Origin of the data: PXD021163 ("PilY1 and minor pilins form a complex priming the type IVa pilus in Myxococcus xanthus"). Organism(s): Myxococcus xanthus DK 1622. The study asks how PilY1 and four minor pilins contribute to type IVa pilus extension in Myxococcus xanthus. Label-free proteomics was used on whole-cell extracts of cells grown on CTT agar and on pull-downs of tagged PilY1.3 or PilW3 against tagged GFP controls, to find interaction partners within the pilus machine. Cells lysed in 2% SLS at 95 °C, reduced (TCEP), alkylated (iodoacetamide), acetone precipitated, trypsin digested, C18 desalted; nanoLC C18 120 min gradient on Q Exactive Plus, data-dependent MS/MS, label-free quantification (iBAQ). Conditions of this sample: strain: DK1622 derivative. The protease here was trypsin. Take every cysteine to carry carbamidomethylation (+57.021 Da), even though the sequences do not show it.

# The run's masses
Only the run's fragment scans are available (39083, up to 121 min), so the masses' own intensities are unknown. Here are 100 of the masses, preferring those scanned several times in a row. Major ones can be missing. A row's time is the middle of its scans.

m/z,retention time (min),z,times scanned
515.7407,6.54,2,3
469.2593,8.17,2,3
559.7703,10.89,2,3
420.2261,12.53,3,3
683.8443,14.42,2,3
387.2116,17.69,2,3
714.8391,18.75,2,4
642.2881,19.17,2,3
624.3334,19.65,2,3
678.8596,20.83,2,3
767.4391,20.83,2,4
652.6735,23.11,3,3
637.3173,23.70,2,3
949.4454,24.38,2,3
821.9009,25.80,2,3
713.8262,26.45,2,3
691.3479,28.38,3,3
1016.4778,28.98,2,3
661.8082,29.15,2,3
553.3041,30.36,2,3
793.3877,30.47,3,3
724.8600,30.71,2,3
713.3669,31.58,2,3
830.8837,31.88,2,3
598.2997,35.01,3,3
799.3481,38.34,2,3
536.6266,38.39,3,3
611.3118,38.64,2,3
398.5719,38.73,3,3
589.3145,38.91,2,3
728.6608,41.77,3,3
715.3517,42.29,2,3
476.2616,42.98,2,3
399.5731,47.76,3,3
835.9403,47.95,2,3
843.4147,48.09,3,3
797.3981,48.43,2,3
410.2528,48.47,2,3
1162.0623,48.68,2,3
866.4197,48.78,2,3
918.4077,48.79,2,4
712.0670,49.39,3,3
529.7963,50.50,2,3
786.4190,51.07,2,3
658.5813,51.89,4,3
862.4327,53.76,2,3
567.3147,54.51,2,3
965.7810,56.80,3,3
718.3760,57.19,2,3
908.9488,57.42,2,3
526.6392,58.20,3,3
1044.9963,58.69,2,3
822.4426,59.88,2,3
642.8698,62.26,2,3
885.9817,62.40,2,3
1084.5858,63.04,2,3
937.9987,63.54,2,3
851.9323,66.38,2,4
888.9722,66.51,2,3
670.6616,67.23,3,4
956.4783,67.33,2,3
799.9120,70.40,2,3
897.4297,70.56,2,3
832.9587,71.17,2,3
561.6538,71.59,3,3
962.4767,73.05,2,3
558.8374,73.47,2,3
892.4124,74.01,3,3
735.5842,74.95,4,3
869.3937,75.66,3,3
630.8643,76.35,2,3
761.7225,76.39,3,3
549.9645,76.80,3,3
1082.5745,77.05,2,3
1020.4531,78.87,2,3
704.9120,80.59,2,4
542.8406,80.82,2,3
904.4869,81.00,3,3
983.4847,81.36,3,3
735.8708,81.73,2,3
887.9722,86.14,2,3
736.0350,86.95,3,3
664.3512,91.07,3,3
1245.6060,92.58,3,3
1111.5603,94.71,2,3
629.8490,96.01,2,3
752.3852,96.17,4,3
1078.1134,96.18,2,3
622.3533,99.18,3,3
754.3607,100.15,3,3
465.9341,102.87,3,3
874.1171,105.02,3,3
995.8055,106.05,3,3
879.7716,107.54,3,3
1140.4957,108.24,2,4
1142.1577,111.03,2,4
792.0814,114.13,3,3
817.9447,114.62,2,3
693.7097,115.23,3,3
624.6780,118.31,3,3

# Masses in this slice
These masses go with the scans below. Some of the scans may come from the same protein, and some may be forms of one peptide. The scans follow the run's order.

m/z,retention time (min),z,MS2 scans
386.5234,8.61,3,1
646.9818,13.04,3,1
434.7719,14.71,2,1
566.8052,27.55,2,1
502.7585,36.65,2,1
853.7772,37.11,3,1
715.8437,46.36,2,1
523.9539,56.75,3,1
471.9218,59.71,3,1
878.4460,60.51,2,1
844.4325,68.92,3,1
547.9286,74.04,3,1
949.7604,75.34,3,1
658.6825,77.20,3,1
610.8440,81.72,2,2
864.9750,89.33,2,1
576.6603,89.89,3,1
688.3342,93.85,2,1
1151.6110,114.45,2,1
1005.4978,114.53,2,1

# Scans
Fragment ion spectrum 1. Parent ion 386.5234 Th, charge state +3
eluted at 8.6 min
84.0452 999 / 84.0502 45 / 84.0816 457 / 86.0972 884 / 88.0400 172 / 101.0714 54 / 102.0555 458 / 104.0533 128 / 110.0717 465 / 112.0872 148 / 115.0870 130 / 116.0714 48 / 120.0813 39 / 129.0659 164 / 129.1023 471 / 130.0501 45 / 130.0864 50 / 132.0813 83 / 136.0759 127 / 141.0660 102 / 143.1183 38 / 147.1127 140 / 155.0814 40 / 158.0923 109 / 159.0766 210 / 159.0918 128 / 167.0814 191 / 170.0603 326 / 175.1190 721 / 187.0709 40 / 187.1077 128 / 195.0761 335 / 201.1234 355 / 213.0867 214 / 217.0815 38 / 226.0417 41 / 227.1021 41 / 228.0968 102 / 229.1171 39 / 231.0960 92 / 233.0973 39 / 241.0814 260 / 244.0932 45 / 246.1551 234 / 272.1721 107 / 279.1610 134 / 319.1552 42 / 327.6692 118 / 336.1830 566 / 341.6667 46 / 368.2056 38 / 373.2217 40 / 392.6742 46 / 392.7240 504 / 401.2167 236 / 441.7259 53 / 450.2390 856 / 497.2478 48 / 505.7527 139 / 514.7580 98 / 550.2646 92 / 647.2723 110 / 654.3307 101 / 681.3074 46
Fragment ions: 175.1190 = y1 +R, 401.2167 = y3 +PE, 279.1610 = y4++ +R, 336.1830 = y5++ +N, 392.7240 = y6++ +L, 450.2390 = y7++ +D, 514.7580 = y8++ +E, 158.0923 = y1-NH3, 654.3307 = y5-NH3, 327.6692 = y5-NH3++, 441.7259 = y7-NH3++, 505.7527 = y8-H2O++, 241.0814 = b2-H2O, 102.0555 = a1, 231.0960 = a2, 201.1234 = internal DL-CO, 227.1021 = internal PE, 229.1171 = internal DL, 368.2056 = internal NRP, 497.2478 = internal NRPE, 84.0452 = imm E-H2O, 86.0972 = imm L/I, 88.0400 = imm D, 112.0872 = imm R-NH3
Peptide call: EEDLNRPER
How sure: 0.99

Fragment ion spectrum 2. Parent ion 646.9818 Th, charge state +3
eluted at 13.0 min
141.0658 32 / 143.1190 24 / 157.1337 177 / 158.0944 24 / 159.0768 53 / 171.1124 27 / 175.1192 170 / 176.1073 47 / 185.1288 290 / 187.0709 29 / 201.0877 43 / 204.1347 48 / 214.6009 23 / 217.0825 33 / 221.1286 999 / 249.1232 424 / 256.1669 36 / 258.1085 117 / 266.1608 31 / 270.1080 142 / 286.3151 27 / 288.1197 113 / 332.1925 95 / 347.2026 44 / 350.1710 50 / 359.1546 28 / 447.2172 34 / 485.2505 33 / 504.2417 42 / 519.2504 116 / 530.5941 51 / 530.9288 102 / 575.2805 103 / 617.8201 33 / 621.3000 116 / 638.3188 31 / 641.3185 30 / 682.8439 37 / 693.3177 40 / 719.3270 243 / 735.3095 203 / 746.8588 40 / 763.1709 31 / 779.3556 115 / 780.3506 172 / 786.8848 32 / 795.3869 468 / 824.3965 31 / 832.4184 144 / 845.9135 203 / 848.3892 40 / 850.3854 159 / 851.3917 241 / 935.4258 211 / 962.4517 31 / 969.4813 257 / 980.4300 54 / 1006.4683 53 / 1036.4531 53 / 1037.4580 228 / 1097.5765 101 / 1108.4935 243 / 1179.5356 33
Fragment ions: 175.1192 = y1 +R, 519.2504 = y4 +SQE, 719.3270 = y6 +AE, 832.4184 = y7 +L, 969.4813 = y8 +H, 485.2505 = y8++, 1097.5765 = y9 +K, 617.8201 = y10++ +H, 746.8588 = y12++ +EE, 795.3869 = y13++ +P, 530.5941 = y13+++, 845.9135 = y14++ +T, 249.1232 = b2 +TF, 350.1710 = b3 +T, 447.2172 = b4 +P, 158.0944 = y1-NH3, 786.8848 = y13-NH3++, 221.1286 = a2, 641.3185 = parent-NH3+++, 157.1337 = internal LA-CO, 185.1288 = internal LA, 201.0877 = internal AE, 217.0825 = internal ES, 258.1085 = internal QE, 266.1608 = internal HK, 621.3000 = internal PEEHK
Peptide call: TFTPEEHKHLAESQER
How sure: 0.99
Probably mixed in: ASEASLCAGDQGK (2+, m/z 647.29): 159.0768 = b2, 204.1347 = y2, 288.1197 = b3, 332.1925 = y3, 359.1546 = b4, 504.2417 = y5, 575.2805 = y6, 735.3095 = y7, 848.3892 = y8, 935.4258 = y9, 1006.4683 = y10

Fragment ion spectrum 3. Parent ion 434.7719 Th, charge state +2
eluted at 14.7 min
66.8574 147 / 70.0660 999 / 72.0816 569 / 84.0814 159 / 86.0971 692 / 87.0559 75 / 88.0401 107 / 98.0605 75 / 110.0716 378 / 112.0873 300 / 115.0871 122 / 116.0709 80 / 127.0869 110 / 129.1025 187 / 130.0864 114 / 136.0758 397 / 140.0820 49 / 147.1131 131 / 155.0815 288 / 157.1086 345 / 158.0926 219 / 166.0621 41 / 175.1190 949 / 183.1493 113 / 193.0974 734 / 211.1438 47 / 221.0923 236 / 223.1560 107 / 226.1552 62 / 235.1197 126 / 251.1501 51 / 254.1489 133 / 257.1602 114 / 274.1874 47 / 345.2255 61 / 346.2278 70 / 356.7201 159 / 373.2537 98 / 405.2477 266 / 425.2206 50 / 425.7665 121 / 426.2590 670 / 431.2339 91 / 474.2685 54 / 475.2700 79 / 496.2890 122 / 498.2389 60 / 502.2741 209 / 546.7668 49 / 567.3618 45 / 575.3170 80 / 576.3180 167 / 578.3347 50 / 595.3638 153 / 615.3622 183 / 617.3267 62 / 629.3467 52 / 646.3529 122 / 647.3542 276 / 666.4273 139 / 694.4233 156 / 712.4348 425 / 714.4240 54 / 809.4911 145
Fragment ions: 175.1190 = y1 +R, 274.1874 = y2 +V, 373.2537 = y3 +V, 712.4348 = y6 +PIE, 356.7201 = y6++, 496.2890 = b4, 595.3638 = b5 +V, 694.4233 = b6 +V, 157.1086 = y1-H2O, 158.0926 = y1-NH3, 257.1602 = y2-NH3, 578.3347 = b5-NH3, 567.3618 = a5, 666.4273 = a6, 425.7665 = parent-H2O++, 426.2590 = parent-NH3++, 183.1493 = internal PI-CO, 211.1438 = internal PI, 70.0660 = imm P, 72.0816 = imm V, 86.0971 = imm L/I, 112.0873 = imm R-NH3
Peptide call: RPIEVVR
How sure: 0.95
Probably mixed in: GYATEAVR (2+, m/z 433.72): 221.0923 = b2, 345.2255 = y3, 474.2685 = y4, 575.3170 = y5, 646.3529 = y6

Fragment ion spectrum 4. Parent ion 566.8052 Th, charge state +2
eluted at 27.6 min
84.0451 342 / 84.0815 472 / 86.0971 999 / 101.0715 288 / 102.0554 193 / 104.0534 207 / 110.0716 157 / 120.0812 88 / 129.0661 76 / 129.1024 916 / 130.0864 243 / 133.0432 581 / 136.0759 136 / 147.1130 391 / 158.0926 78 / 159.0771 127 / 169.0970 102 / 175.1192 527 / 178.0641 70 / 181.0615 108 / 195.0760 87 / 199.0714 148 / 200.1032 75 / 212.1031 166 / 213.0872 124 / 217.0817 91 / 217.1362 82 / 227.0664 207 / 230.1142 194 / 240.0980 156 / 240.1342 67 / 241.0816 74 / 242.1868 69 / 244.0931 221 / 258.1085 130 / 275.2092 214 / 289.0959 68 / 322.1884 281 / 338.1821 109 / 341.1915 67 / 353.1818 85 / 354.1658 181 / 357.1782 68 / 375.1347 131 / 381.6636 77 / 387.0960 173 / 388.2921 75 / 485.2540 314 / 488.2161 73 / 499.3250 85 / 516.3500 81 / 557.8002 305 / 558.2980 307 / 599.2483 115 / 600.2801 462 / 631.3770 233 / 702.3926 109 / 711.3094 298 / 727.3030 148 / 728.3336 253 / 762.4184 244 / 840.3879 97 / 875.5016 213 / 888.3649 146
Fragment ions: 147.1130 = y1 +K, 275.2092 = y2 +K, 388.2921 = y3 +L, 516.3500 = y4 +Q, 631.3770 = y5 +D, 762.4184 = y6 +M, 875.5016 = y7 +L, 258.1085 = b2 +QE, 129.1024 = y1-H2O, 130.0864 = y1-NH3, 499.3250 = y4-NH3, 240.0980 = b2-H2O, 241.0816 = b2-NH3, 353.1818 = b3-H2O, 354.1658 = b3-NH3, 599.2483 = b5-H2O, 727.3030 = b6-H2O, 840.3879 = b7-H2O, 101.0715 = a1, 230.1142 = a2, 557.8002 = parent-H2O++, 558.2980 = parent-NH3++, 357.1782 = internal DQL, 375.1347 = internal MDQ, 488.2161 = internal LMDQ, 84.0451 = imm E-H2O, 84.0815 = imm K-NH3, 86.0971 = imm L/I, 102.0554 = imm E, 104.0534 = imm M
Peptide call: QELMDQLKK
How sure: 0.99
Probably mixed in: EDCQDYFR (2+, m/z 566.72): 175.1192 = y1, 322.1884 = y2, 485.2540 = y3, 600.2801 = y4, 728.3336 = y5, 888.3649 = y6

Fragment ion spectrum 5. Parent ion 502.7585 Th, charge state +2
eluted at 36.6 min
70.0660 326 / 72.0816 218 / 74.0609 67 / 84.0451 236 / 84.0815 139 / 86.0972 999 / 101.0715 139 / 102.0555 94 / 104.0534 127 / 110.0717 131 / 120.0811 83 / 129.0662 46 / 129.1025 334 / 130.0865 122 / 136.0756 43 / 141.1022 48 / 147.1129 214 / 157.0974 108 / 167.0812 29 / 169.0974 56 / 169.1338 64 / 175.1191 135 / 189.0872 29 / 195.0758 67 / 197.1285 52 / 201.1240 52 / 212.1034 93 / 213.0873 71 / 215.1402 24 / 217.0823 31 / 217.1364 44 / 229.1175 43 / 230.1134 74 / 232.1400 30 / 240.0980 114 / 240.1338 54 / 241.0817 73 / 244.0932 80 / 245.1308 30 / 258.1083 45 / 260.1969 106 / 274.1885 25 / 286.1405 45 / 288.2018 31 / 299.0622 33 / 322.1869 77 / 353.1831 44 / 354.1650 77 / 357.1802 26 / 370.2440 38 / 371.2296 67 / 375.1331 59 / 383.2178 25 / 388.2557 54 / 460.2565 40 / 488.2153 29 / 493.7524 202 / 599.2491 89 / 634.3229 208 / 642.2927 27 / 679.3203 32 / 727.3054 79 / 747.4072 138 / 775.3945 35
Relative to scan 4, the neutral mass is about 128.09 Da lighter. The peaks in common include scan 4's b2 and y1. Shifted by that mass: that scan's y3 to 260.1969 (y2 here), y4 to 388.2557 (y3 here), y6 to 634.3229 (y5 here), y7 to 747.4072 (y6 here).
Fragment ions: 147.1129 = y1 +K, 260.1969 = y2 +L, 388.2557 = y3 +Q, 634.3229 = y5 +MD, 747.4072 = y6 +L, 258.1083 = b2 +QE, 129.1025 = y1-H2O, 130.0865 = y1-NH3, 370.2440 = y3-H2O, 371.2296 = y3-NH3, 240.0980 = b2-H2O, 241.0817 = b2-NH3, 353.1831 = b3-H2O, 354.1650 = b3-NH3, 599.2491 = b5-H2O, 727.3054 = b6-H2O, 101.0715 = a1, 230.1134 = a2, 493.7524 = parent-H2O++, 217.1364 = internal LM-CO, 244.0932 = internal DQ, 245.1308 = internal LM, 375.1331 = internal MDQ, 488.2153 = internal LMDQ, 84.0451 = imm E-H2O, 84.0815 = imm K-NH3, 86.0972 = imm L/I, 102.0555 = imm E, 104.0534 = imm M
Peptide call: QELMDQLK
How sure: 0.99

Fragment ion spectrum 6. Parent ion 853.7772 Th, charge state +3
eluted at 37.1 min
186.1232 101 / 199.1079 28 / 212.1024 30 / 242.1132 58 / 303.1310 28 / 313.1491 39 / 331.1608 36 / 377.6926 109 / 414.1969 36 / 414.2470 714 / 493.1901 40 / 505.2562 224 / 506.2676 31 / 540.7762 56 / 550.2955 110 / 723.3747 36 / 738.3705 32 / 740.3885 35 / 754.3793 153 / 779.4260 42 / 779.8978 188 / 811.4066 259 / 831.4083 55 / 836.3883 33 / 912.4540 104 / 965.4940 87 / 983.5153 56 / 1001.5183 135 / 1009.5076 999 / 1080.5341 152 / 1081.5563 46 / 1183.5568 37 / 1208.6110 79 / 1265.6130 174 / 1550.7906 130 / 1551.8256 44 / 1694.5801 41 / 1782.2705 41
Fragment ions: 414.2470 = y4, 754.3793 = y7 +PQD, 377.6926 = y7++, 811.4066 = y8 +G, 912.4540 = y9 +T, 1009.5076 = y10 +P, 505.2562 = y10++, 1080.5341 = y11 +A, 540.7762 = y11++, 1208.6110 = y13 +GA, 1265.6130 = y14 +G, 779.8978 = y17++ +PPV, 331.1608 = b4, 1001.5183 = b11, 740.3885 = b17++, 1550.7906 = b18 +A, 965.4940 = y21-NH3++, 242.1132 = b3-H2O, 313.1491 = b4-H2O, 983.5153 = b11-H2O, 1081.5563 = b12-NH3, 186.1232 = internal GK, 199.1079 = internal PT
Peptide call: ASTAGKPSLTSPPVGGAAPTGPQDPAAR
How sure: 0.90

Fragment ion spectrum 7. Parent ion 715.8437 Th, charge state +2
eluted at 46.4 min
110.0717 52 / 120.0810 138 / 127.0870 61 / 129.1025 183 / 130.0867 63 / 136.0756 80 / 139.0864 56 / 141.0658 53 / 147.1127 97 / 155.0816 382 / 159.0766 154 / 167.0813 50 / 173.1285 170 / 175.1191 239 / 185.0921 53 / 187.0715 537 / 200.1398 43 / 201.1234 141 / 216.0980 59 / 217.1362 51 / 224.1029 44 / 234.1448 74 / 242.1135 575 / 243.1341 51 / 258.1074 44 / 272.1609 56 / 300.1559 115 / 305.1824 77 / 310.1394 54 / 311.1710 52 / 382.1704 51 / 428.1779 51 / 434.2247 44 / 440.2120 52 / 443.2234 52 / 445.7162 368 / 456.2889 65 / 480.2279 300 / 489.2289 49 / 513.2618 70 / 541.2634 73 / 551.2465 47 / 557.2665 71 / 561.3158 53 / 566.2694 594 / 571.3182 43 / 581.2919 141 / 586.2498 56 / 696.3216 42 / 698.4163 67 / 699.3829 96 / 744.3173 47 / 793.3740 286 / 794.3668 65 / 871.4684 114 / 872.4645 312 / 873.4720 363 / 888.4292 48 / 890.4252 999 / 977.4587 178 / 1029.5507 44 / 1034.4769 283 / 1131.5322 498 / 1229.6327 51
Fragment ions: 147.1127 = y1 +K, 234.1448 = y2 +S, 305.1824 = y3 +A, 434.2247 = y4 +E, 581.2919 = y5 +F, 696.3216 = y6 +D, 793.3740 = y7 +P, 890.4252 = y8 +P, 445.7162 = y8++, 977.4587 = y9 +S, 489.2289 = y9++, 1034.4769 = y10 +G, 1131.5322 = y11 +P, 566.2694 = y11++, 187.0715 = b2 +GE, 300.1559 = b3 +L, 541.2634 = b6 +PGS, 129.1025 = y1-H2O, 130.0867 = y1-NH3, 480.2279 = y9-H2O++, 557.2665 = y11-H2O++, 159.0766 = a2, 272.1609 = a3, 127.0870 = internal PG-CO, 155.0816 = internal PG, 167.0813 = internal SP-H2O, 185.0921 = internal SP, 224.1029 = internal PGS-H2O, 242.1135 = internal PGS, 243.1341 = internal EL, 310.1394 = internal PPD, 551.2465 = internal PGSPPD, 586.2498 = internal PPDFE, 120.0810 = imm F
Peptide call: GELPGSPPDFEASK
How sure: 0.99

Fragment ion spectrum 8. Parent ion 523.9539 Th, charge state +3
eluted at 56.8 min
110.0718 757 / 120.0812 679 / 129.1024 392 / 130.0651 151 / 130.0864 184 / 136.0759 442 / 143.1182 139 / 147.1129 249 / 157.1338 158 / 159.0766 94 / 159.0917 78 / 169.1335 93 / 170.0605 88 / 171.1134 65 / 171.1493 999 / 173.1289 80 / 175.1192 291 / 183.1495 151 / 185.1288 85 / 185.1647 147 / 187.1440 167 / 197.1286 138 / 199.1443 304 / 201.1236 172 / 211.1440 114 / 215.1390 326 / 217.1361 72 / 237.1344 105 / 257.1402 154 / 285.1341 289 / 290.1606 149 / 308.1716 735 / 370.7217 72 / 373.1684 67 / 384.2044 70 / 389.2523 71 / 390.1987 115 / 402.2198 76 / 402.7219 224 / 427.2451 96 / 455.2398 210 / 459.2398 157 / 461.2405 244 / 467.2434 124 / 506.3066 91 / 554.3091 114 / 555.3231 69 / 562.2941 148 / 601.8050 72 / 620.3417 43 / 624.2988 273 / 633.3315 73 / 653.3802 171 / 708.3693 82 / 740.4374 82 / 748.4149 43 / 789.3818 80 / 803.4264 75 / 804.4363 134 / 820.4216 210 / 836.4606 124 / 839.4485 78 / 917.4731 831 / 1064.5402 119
Fragment ions: 147.1129 = y1 +K, 390.1987 = y3 +NE, 461.2405 = y4 +A, 624.2988 = y5 +Y, 820.4216 = y7 +PV, 917.4731 = y8 +P, 459.2398 = y8++, 1064.5402 = y9 +F, 199.1443 = b2 +VV, 506.3066 = b5 +AVH, 653.3802 = b6 +F, 129.1024 = y1-H2O, 130.0864 = y1-NH3, 373.1684 = y3-NH3, 171.1493 = a2, 143.1182 = internal VA-CO, 169.1335 = internal PV-CO, 171.1134 = internal VA, 197.1286 = internal PV, 237.1344 = internal VH, 257.1402 = internal HF-CO, 285.1341 = internal HF, 308.1716 = internal AVH, 384.2044 = internal VHF, 455.2398 = internal AVHF, 110.0718 = imm H, 120.0812 = imm F, 136.0759 = imm Y
Peptide call: VVAVHFPPVYANEK
How sure: 0.99

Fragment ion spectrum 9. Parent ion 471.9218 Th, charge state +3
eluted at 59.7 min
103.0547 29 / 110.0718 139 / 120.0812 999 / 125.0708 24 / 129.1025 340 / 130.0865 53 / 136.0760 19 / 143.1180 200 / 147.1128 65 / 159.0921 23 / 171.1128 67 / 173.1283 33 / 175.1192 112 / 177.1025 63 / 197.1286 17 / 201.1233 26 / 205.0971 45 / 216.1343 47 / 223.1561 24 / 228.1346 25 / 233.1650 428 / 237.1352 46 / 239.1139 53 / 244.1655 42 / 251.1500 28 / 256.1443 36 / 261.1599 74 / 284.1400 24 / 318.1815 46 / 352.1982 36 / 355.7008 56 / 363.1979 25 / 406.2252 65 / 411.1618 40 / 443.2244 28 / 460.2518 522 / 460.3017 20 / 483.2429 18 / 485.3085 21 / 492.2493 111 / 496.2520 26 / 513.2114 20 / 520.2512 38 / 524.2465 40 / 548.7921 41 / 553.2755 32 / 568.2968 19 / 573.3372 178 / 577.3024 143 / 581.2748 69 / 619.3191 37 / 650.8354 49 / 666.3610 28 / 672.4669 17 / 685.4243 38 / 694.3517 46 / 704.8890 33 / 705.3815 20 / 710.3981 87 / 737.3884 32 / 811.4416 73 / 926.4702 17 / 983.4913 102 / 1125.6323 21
Fragment ions: 175.1192 = y1 +R, 363.1979 = y3 +ST, 460.2518 = y4 +P, 573.3372 = y5 +L, 710.3981 = y6 +H, 355.7008 = y6++, 811.4416 = y7 +T, 406.2252 = y7++, 926.4702 = y8 +D, 983.4913 = y9 +G, 492.2493 = y9++, 548.7921 = y10++ +I, 577.3024 = y11++ +G, 650.8354 = y12++ +F, 261.1599 = b2 +LF, 318.1815 = b3 +G, 443.2244 = y4-NH3, 483.2429 = y9-H2O++, 568.2968 = y11-H2O++, 233.1650 = a2, 143.1180 = internal GI-CO, 171.1128 = internal GI, 177.1025 = internal FG-CO, 205.0971 = internal FG, 223.1561 = internal HL-CO, 228.1346 = internal GIG, 239.1139 = internal TH, 251.1500 = internal HL, 352.1982 = internal THL, 411.1618 = internal GDTH, 110.0718 = imm H, 120.0812 = imm F
Peptide call: LFGIGDTHLPSTR
How sure: 0.99

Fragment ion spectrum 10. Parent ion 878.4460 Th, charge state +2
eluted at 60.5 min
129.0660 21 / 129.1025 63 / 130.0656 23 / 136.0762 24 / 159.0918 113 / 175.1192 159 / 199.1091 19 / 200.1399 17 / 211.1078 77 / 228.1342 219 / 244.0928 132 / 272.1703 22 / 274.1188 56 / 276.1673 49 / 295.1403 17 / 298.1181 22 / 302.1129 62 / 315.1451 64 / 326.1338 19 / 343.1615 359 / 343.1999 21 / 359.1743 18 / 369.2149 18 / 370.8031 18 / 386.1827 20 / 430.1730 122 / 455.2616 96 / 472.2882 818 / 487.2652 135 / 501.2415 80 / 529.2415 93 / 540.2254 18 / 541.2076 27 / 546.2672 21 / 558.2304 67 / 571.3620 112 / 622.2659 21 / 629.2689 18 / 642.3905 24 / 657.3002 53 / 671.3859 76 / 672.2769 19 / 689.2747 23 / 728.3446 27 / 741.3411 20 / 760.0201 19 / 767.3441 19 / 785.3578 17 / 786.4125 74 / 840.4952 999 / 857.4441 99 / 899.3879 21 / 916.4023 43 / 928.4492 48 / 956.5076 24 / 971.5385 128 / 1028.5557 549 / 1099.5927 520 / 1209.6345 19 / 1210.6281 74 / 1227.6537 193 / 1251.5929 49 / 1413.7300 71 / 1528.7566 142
Fragment ions: 175.1192 = y1 +R, 276.1673 = y2 +T, 472.2882 = y4 +PV, 571.3620 = y5 +V, 642.3905 = y6 +A, 840.4952 = y8 +PT, 971.5385 = y9 +M, 1028.5557 = y10 +G, 1099.5927 = y11 +A, 1227.6537 = y12 +Q, 1413.7300 = y13 +W, 1528.7566 = y14 +D, 228.1342 = b2 +VQ, 343.1615 = b3 +D, 529.2415 = b4 +W, 657.3002 = b5 +Q, 728.3446 = b6 +A, 785.3578 = b7 +G, 916.4023 = b8 +M, 455.2616 = y4-NH3, 1209.6345 = y12-H2O, 1210.6281 = y12-NH3, 211.1078 = b2-NH3, 326.1338 = b3-NH3, 767.3441 = b7-H2O, 200.1399 = a2, 129.0660 = internal AG, 199.1091 = internal PT, 244.0928 = internal QD, 274.1188 = internal DW-CO, 302.1129 = internal DW, 315.1451 = internal WQ, 369.2149 = internal PTAV, 386.1827 = internal WQA, 430.1730 = internal QDW, 558.2304 = internal QDWQ, 159.0918 = imm W
Peptide call: VQDWQAGMPTAVPVTR
How sure: 0.99

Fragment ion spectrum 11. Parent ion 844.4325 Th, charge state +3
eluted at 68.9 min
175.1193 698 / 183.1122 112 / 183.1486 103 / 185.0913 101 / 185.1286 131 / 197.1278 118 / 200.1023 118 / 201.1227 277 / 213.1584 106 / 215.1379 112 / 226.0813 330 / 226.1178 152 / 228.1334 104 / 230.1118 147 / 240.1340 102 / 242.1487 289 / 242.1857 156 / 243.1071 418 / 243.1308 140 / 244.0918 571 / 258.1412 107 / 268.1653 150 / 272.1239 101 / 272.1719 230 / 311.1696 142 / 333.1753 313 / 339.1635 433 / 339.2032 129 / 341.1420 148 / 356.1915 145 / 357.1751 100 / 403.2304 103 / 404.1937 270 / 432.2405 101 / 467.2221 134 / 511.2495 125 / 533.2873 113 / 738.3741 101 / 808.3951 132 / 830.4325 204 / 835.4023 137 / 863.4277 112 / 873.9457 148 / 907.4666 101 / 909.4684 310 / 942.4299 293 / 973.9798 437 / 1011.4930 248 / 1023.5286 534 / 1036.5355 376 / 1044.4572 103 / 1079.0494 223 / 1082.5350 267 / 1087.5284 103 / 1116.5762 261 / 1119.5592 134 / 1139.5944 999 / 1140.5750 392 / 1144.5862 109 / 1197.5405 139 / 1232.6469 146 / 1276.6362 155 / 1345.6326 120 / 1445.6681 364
Fragment ions: nothing assigned
Peptide call: unassigned

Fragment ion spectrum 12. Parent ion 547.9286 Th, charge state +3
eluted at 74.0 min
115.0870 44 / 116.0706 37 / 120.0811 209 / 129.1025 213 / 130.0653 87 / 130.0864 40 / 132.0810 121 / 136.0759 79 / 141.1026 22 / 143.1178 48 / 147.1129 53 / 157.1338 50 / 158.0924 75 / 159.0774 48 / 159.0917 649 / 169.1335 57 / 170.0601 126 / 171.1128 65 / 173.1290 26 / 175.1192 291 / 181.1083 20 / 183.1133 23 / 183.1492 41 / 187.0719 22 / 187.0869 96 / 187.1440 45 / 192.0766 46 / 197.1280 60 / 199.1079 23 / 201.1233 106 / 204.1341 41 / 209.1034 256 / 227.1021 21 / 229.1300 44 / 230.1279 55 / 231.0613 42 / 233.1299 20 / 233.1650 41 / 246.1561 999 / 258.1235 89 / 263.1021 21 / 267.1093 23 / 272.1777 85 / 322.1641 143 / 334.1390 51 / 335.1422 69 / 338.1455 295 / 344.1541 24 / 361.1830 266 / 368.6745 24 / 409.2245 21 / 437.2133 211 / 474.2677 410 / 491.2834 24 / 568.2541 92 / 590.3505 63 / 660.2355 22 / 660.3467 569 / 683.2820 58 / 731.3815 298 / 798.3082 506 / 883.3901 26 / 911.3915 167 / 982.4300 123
Fragment ions: 175.1192 = y1 +R, 246.1561 = y2 +A, 361.1830 = y3 +D, 474.2677 = y4 +L, 660.3467 = y5 +W, 731.3815 = y6 +A, 209.1034 = b2 +AH, 338.1455 = b3 +E, 437.2133 = b4 +V, 568.2541 = b5 +M, 683.2820 = b6 +D, 798.3082 = b7 +D, 911.3915 = b8 +L, 982.4300 = b9 +A, 158.0924 = y1-NH3, 229.1300 = y2-NH3, 344.1541 = y3-NH3, 322.1641 = y5-NH3++, 181.1083 = a2, 159.0774 = internal DA-CO, 187.0719 = internal DA, 230.1279 = internal AW-CO, 231.0613 = internal DD, 258.1235 = internal AW, 267.1093 = internal HE, 159.0917 = imm W
Peptide call: AHEVMDDLAWLDAR
How sure: 0.99

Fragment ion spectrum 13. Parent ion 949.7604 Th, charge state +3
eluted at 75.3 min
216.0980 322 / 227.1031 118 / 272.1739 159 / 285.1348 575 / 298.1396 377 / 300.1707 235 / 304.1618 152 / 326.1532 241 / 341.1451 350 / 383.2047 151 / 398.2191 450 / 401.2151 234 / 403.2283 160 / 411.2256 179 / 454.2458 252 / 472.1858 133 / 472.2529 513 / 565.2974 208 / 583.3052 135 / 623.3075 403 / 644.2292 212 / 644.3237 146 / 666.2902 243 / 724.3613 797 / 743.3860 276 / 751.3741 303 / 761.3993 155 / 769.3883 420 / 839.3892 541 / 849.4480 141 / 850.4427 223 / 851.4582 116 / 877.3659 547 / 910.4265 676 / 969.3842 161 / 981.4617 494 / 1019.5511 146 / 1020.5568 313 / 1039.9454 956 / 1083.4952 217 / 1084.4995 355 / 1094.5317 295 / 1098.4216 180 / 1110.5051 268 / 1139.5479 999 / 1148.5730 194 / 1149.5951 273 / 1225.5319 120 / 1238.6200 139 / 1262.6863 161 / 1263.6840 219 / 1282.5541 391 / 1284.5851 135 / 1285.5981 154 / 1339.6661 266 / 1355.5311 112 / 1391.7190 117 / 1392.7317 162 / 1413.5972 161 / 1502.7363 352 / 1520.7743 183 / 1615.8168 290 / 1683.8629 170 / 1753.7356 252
Fragment ions: 304.1618 = y2 +ER, 403.2283 = y3 +V, 623.3075 = y5 +GY, 724.3613 = y6 +T, 839.3892 = y7 +D, 910.4265 = y8 +A, 981.4617 = y9 +A, 1110.5051 = y10 +E, 1225.5319 = y11 +D, 1282.5541 = y12 +G, 1413.5972 = y13 +M, 1753.7356 = y17, 877.3659 = y17++, 1039.9454 = y20++ +PPM, 300.1707 = b2 +LW, 401.2151 = b3 +T, 472.2529 = b4 +A, 769.3883 = b7 +PEA, 1094.5317 = b10 +PPM, 383.2047 = b3-H2O, 454.2458 = b4-H2O, 751.3741 = b7-H2O, 272.1739 = a2, 227.1031 = internal PE, 298.1396 = internal APE, 326.1532 = internal PPM, 341.1451 = internal PGGE, 472.1858 = internal PGGEM
Peptide call: LWTAPEAPPMPGGEMGDEAADTGYVER
How sure: 0.99
Probably mixed in: FHLYTVPGQVFYDASR (2+, m/z 950.47): 285.1348 = b2, 398.2191 = b3, 761.3993 = b6, 1139.5479 = y10, 1238.6200 = y11, 1339.6661 = y12, 1615.8168 = y14

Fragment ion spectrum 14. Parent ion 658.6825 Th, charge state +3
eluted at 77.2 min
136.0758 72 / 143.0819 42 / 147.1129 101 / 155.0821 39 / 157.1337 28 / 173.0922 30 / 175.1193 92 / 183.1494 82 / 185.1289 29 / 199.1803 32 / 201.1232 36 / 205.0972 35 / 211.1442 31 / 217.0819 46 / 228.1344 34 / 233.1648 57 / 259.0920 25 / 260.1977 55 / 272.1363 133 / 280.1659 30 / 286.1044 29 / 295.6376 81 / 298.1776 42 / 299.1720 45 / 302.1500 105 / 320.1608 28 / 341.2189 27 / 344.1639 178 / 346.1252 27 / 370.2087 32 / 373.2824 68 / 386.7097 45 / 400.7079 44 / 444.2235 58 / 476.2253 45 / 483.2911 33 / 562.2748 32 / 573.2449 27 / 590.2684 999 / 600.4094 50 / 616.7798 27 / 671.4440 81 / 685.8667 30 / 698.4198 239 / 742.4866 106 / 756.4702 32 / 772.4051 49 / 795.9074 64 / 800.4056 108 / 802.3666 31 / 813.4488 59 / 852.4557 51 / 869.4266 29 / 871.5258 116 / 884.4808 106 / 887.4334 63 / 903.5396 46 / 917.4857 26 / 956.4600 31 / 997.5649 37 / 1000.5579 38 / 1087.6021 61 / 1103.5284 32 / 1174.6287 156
Fragment ions: 147.1129 = y1 +K, 260.1977 = y2 +I, 373.2824 = y3 +L, 600.4094 = y5 +NI, 671.4440 = y6 +A, 742.4866 = y7 +A, 871.5258 = y8 +E, 1000.5579 = y9 +E, 1087.6021 = y10 +S, 1174.6287 = y11 +S, 272.1363 = b2 +RN(+0.98), 476.2253 = b4 +GF, 590.2684 = b5 +N, 295.6376 = b5++, 344.1639 = b6++ +P, 800.4056 = b7 +L, 400.7079 = b7++, 887.4334 = b8 +S, 444.2235 = b8++, 1103.5284 = b10 +SE, 616.7798 = b11++ +E, 573.2449 = b5-NH3, 869.4266 = b8-H2O, 956.4600 = b9-H2O, 562.2748 = a5, 772.4051 = a7, 143.0819 = internal AA, 183.1494 = internal PL-CO, 201.1232 = internal LS, 205.0972 = internal GF, 211.1442 = internal PL, 217.0819 = internal SE, 228.1344 = internal NI, 259.0920 = internal EE, 280.1659 = internal PLS-H2O, 298.1776 = internal PLS, 299.1720 = internal ANI, 341.2189 = internal NIL, 346.1252 = internal SEE, 370.2087 = internal AANI
Peptide call: RN(+0.98)GFNPLSSEEAANILIK
How sure: 0.90

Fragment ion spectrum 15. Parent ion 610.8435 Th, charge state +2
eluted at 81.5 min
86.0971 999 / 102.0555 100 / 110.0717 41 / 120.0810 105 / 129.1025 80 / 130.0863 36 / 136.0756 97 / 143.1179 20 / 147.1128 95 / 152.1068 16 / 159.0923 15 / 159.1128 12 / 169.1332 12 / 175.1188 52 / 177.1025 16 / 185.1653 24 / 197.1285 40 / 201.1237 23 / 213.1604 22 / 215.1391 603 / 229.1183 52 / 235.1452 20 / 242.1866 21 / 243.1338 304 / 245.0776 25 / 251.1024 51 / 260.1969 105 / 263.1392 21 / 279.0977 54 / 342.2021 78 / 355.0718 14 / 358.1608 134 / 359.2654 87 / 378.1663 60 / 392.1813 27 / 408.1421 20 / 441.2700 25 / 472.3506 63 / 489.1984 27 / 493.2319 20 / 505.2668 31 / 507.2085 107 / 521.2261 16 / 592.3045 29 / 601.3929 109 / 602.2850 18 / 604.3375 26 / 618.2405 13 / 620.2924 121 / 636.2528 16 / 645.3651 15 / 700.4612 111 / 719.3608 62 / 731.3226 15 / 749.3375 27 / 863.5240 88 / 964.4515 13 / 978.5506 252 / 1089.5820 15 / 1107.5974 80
Fragment ions: 147.1128 = y1 +K, 260.1969 = y2 +L, 359.2654 = y3 +V, 472.3506 = y4 +L, 601.3929 = y5 +E, 700.4612 = y6 +V, 863.5240 = y7 +Y, 978.5506 = y8 +D, 1107.5974 = y9 +E, 243.1338 = b2 +LE, 358.1608 = b3 +D, 521.2261 = b4 +Y, 620.2924 = b5 +V, 749.3375 = b6 +E, 129.1025 = y1-H2O, 130.0863 = y1-NH3, 242.1866 = y2-H2O, 1089.5820 = y9-H2O, 602.2850 = b5-H2O, 731.3226 = b6-H2O, 215.1391 = a2, 493.2319 = a4, 185.1653 = internal LV-CO, 201.1237 = internal VE-CO, 213.1604 = internal LV, 229.1183 = internal VE, 235.1452 = internal YV-CO, 245.0776 = internal ED, 251.1024 = internal DY-CO, 263.1392 = internal YV, 279.0977 = internal DY, 342.2021 = internal VEL, 378.1663 = internal DYV, 392.1813 = internal YVE, 408.1421 = internal EDY, 441.2700 = internal VELV, 505.2668 = internal YVEL, 507.2085 = internal EDYV, 86.0971 = imm L/I, 102.0555 = imm E, 136.0756 = imm Y
Peptide call: LEDYVELVLK
How sure: 0.99

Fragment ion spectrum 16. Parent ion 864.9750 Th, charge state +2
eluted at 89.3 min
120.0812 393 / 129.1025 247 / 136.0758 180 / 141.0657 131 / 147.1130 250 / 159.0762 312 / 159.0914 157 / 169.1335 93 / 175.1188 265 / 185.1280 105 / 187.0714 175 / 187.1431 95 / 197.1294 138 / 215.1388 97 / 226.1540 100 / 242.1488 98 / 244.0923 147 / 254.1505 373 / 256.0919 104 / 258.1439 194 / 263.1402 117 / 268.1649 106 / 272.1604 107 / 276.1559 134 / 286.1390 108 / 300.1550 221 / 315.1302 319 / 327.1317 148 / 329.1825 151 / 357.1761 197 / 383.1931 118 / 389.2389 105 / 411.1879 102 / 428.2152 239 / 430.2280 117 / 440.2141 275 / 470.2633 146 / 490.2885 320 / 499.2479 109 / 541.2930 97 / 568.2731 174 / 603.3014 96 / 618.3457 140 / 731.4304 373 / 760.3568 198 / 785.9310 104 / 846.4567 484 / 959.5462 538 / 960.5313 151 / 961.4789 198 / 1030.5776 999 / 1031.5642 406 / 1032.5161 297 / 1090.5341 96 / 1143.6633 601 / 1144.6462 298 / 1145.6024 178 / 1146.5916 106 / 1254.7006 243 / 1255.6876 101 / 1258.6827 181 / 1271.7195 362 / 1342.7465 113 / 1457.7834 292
Fragment ions: 147.1130 = y1 +K, 276.1559 = y2 +E, 389.2389 = y3 +L, 490.2885 = y4 +T, 618.3457 = y5 +Q, 731.4304 = y6 +L, 846.4567 = y7 +D, 959.5462 = y8 +L, 1030.5776 = y9 +A, 1143.6633 = y10 +L, 1271.7195 = y11 +Q, 1342.7465 = y12 +A, 1457.7834 = y13 +N(+0.98), 785.9310 = y14++ +L, 159.0762 = b2 +GT, 272.1604 = b3 +L, 129.1025 = y1-H2O, 258.1439 = y2-H2O, 1254.7006 = y11-NH3, 141.0657 = b2-H2O, 254.1505 = b3-H2O, 440.2141 = b5-H2O, 568.2731 = b6-H2O, 185.1280 = internal LA, 187.0714 = internal N(+0.98)A, 187.1431 = internal TL-CO, 197.1294 = internal TL-H2O, 215.1388 = internal TL, 242.1488 = internal QL, 300.1550 = internal LN(+0.98)A, 315.1302 = internal N(+0.98)AQ, 357.1761 = internal DLQ, 428.2152 = internal LN(+0.98)AQ, 470.2633 = internal LDLQ
Peptide call: GTLN(+0.98)AQLALDLQTLEK
How sure: 0.98

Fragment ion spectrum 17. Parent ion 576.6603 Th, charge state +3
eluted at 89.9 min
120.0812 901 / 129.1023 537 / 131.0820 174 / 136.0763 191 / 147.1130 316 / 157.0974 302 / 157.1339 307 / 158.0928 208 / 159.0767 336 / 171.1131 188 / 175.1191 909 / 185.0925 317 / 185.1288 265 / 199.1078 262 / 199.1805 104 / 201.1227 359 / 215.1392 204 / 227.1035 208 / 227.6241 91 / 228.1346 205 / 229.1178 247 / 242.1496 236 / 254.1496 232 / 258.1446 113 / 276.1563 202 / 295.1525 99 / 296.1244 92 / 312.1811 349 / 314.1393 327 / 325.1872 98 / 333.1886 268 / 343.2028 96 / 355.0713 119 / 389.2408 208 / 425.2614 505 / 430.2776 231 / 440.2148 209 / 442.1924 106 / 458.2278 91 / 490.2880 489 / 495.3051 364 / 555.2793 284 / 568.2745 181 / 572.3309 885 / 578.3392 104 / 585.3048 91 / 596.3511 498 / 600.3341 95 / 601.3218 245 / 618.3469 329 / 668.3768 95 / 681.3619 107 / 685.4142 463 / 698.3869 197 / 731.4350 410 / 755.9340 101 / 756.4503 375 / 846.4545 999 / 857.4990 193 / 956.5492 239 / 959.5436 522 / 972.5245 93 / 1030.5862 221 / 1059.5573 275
Compared with scan 16, this peptide measures about 0.98 Da lighter. The peaks in common include that scan's y2, y3, y4, y5, y6, y7, y8 and y9.
Fragment ions: 147.1130 = y1 +K, 276.1563 = y2 +E, 389.2408 = y3 +L, 490.2880 = y4 +T, 618.3469 = y5 +Q, 731.4350 = y6 +L, 846.4545 = y7 +D, 959.5436 = y8 +L, 1030.5862 = y9 +A, 572.3309 = y10++ +L, 159.0767 = b2 +GT, 585.3048 = b6, 698.3869 = b7 +L, 129.1023 = y1-H2O, 258.1446 = y2-H2O, 600.3341 = y5-H2O, 601.3218 = y5-NH3, 254.1496 = b3-H2O, 440.2148 = b5-NH3, 568.2745 = b6-NH3, 681.3619 = b7-NH3, 131.0820 = a2, 458.2278 = internal DLQT
Peptide call: GTLNAQLALDLQTLEK
How sure: 0.90
Probably mixed in: SPEQLLSDTALFLHR (3+, m/z 576.31): 175.1191 = y1, 185.0925 = b2, 312.1811 = y2, 425.2614 = y3, 442.1924 = b4, 555.2793 = b5, 685.4142 = y5, 756.4503 = y6, 857.4990 = y7, 972.5245 = y8, 1059.5573 = y9

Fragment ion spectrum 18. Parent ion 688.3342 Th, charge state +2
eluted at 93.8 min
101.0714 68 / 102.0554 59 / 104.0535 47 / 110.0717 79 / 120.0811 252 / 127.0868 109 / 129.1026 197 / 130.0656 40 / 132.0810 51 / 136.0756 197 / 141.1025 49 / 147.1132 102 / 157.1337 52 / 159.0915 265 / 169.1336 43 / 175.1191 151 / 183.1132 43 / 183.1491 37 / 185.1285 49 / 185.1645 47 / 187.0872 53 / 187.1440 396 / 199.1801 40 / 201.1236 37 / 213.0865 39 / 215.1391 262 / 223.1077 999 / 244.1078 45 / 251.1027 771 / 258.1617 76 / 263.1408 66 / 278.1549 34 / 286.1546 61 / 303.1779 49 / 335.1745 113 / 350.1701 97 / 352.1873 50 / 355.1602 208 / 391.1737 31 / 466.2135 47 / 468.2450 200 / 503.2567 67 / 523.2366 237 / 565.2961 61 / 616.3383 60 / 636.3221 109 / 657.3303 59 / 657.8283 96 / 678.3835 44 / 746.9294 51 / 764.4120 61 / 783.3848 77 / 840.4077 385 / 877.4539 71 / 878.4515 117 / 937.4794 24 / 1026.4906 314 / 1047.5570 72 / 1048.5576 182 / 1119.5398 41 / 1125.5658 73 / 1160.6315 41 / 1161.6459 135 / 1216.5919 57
Fragment ions: 147.1132 = y1 +K, 278.1549 = y2 +M, 335.1745 = y3 +G, 466.2135 = y4 +M, 523.2366 = y5 +G, 636.3221 = y6 +I, 783.3848 = y7 +F, 840.4077 = y8 +G, 1026.4906 = y9 +W, 1125.5658 = y10 +V, 251.1027 = b2 +SY, 350.1701 = b3 +V, 129.1026 = y1-H2O, 223.1077 = a2, 244.1078 = internal WG, 258.1617 = internal VW-CO, 263.1408 = internal YV, 286.1546 = internal VW, 391.1737 = internal WGF, 104.0535 = imm M, 120.0811 = imm F, 136.0756 = imm Y, 159.0915 = imm W
Peptide call: SYVWGFIGMGMK
How sure: 0.99

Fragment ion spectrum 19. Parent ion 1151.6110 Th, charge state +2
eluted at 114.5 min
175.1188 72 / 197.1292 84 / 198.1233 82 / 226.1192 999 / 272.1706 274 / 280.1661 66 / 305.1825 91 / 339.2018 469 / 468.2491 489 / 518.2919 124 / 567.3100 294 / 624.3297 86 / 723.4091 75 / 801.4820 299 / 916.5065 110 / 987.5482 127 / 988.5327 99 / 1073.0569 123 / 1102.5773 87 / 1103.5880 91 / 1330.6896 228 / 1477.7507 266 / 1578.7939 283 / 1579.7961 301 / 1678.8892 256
Fragment ions: 175.1188 = y1 +R, 1579.7961 = y14, 1678.8892 = y15 +V, 226.1192 = b3 +APG, 468.2491 = b5 +EL, 723.4091 = b7 +RV, 1102.5773 = b10 +MTF, 1330.6896 = y12-NH3, 198.1233 = a3, 1103.5880 = b10 isotope
Peptide call: APGELRVMTFNIQSGARGLER
How sure: 0.90

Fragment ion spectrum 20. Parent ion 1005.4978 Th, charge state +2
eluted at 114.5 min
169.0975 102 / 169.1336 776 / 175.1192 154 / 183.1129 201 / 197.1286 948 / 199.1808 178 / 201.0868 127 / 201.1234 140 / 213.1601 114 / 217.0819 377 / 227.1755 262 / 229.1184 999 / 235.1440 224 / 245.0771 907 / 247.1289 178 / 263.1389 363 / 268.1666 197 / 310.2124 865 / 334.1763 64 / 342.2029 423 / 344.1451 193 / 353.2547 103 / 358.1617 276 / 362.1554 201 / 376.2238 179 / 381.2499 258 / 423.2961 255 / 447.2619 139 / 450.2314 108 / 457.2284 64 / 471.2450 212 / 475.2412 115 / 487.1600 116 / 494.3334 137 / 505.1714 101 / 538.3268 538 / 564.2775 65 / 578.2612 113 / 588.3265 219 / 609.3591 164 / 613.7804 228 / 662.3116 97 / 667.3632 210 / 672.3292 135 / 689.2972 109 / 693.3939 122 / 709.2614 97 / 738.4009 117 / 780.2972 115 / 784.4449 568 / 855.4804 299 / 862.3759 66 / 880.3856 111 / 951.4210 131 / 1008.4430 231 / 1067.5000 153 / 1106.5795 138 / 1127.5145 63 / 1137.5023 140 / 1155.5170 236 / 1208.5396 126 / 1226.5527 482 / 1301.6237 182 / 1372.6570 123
Fragment ions: 247.1289 = y2 +EV, 362.1554 = y3 +D, 475.2412 = y4 +L, 588.3265 = y5 +L, 784.4449 = y7 +PV, 855.4804 = y8 +A, 263.1389 = b2 +YV, 376.2238 = b3 +L, 447.2619 = b4 +A, 880.3856 = b8, 951.4210 = b9 +A, 1008.4430 = b10 +G, 1155.5170 = b11 +F, 1226.5527 = b12 +A, 229.1184 = y2-H2O, 344.1451 = y3-H2O, 457.2284 = y4-H2O, 862.3759 = b8-H2O, 1137.5023 = b11-H2O, 1208.5396 = b12-H2O, 235.1440 = a2, 1127.5145 = a11, 268.1666 = internal APV, 310.2124 = internal PVL, 342.2029 = internal LLD, 358.1617 = internal LDE, 381.2499 = internal APVL, 423.2961 = internal PVLL, 471.2450 = internal LLDE, 538.3268 = internal PVLLD, 667.3632 = internal PVLLDE
Peptide call: YVLASCDAAGFAPVLLDEV
How sure: 0.99

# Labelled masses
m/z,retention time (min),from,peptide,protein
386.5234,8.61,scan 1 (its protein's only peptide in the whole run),EEDLNRPER,pkn5 (rests on one peptide)
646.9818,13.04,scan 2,TFTPEEHKHLAESQER,Ferritin (Q1D1B0)
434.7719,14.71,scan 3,RPIEVVR,Uncharacterized protein (Q1CVS6)
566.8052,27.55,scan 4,QELMDQLKK,Uncharacterized protein (Q1CVS6)
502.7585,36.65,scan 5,QELMDQLK,Uncharacterized protein (Q1CVS6)
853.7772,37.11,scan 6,ASTAGKPSLTSPPVGGAAPTGPQDPAAR,Uncharacterized protein (Q1CVS6)
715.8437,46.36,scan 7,GELPGSPPDFEASK,Uncharacterized protein (Q1CVS6)
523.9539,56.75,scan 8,VVAVHFPPVYANEK,Metallophosphoesterase (Q1DFF5)
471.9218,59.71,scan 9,LFGIGDTHLPSTR,Metallophosphoesterase (Q1DFF5)
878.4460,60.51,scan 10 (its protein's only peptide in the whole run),VQDWQAGMPTAVPVTR,Dioxygenase (Q1D545) (rests on one peptide)
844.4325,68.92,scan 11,unknown,-
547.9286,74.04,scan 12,AHEVMDDLAWLDAR,Metallophosphoesterase (Q1DFF5)
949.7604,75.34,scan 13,LWTAPEAPPMPGGEMGDEAADTGYVER,Metallophosphoesterase (Q1DFF5)
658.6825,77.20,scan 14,RN(+0.98)GFNPLSSEEAANILIK,Uncharacterized protein (Q1CVS6)
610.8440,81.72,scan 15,LEDYVELVLK,Uncharacterized protein (Q1CVS6)
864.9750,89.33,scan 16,GTLN(+0.98)AQLALDLQTLEK,Ferritin (Q1D1B0)
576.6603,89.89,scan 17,GTLNAQLALDLQTLEK,Ferritin (Q1D1B0)
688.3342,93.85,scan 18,SYVWGFIGMGMK,Ferritin (Q1D1B0)
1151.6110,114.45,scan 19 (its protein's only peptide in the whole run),APGELRVMTFNIQSGARGLER,Endonuclease/exonuclease/phosphatase family protein (Q1CXV5) (rests on one peptide)
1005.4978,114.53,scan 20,YVLASCDAAGFAPVLLDEV,Metallophosphoesterase (Q1DFF5)

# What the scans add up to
- Scans 2, 16, 17 and 18: 3 peptides of Ferritin (MXAN_5416, Q1D1B0). These scans cover residues 231-246 and 251-278 of its 307 residues.
- Scans 3, 4, 5, 6, 7, 14 and 15: 7 peptides of Uncharacterized protein (MXAN_7390, Q1CVS6). These scans cover residues 36-42, 62-71, 92-109, 113-126 and 132-168 of its 176 residues.
- Scans 8, 9, 12, 13 and 20: 5 peptides of Metallophosphoesterase (MXAN_0344, Q1DFF5). These scans cover residues 3-15, 57-70, 123-149, 175-188 and 227-245 of its 245 residues.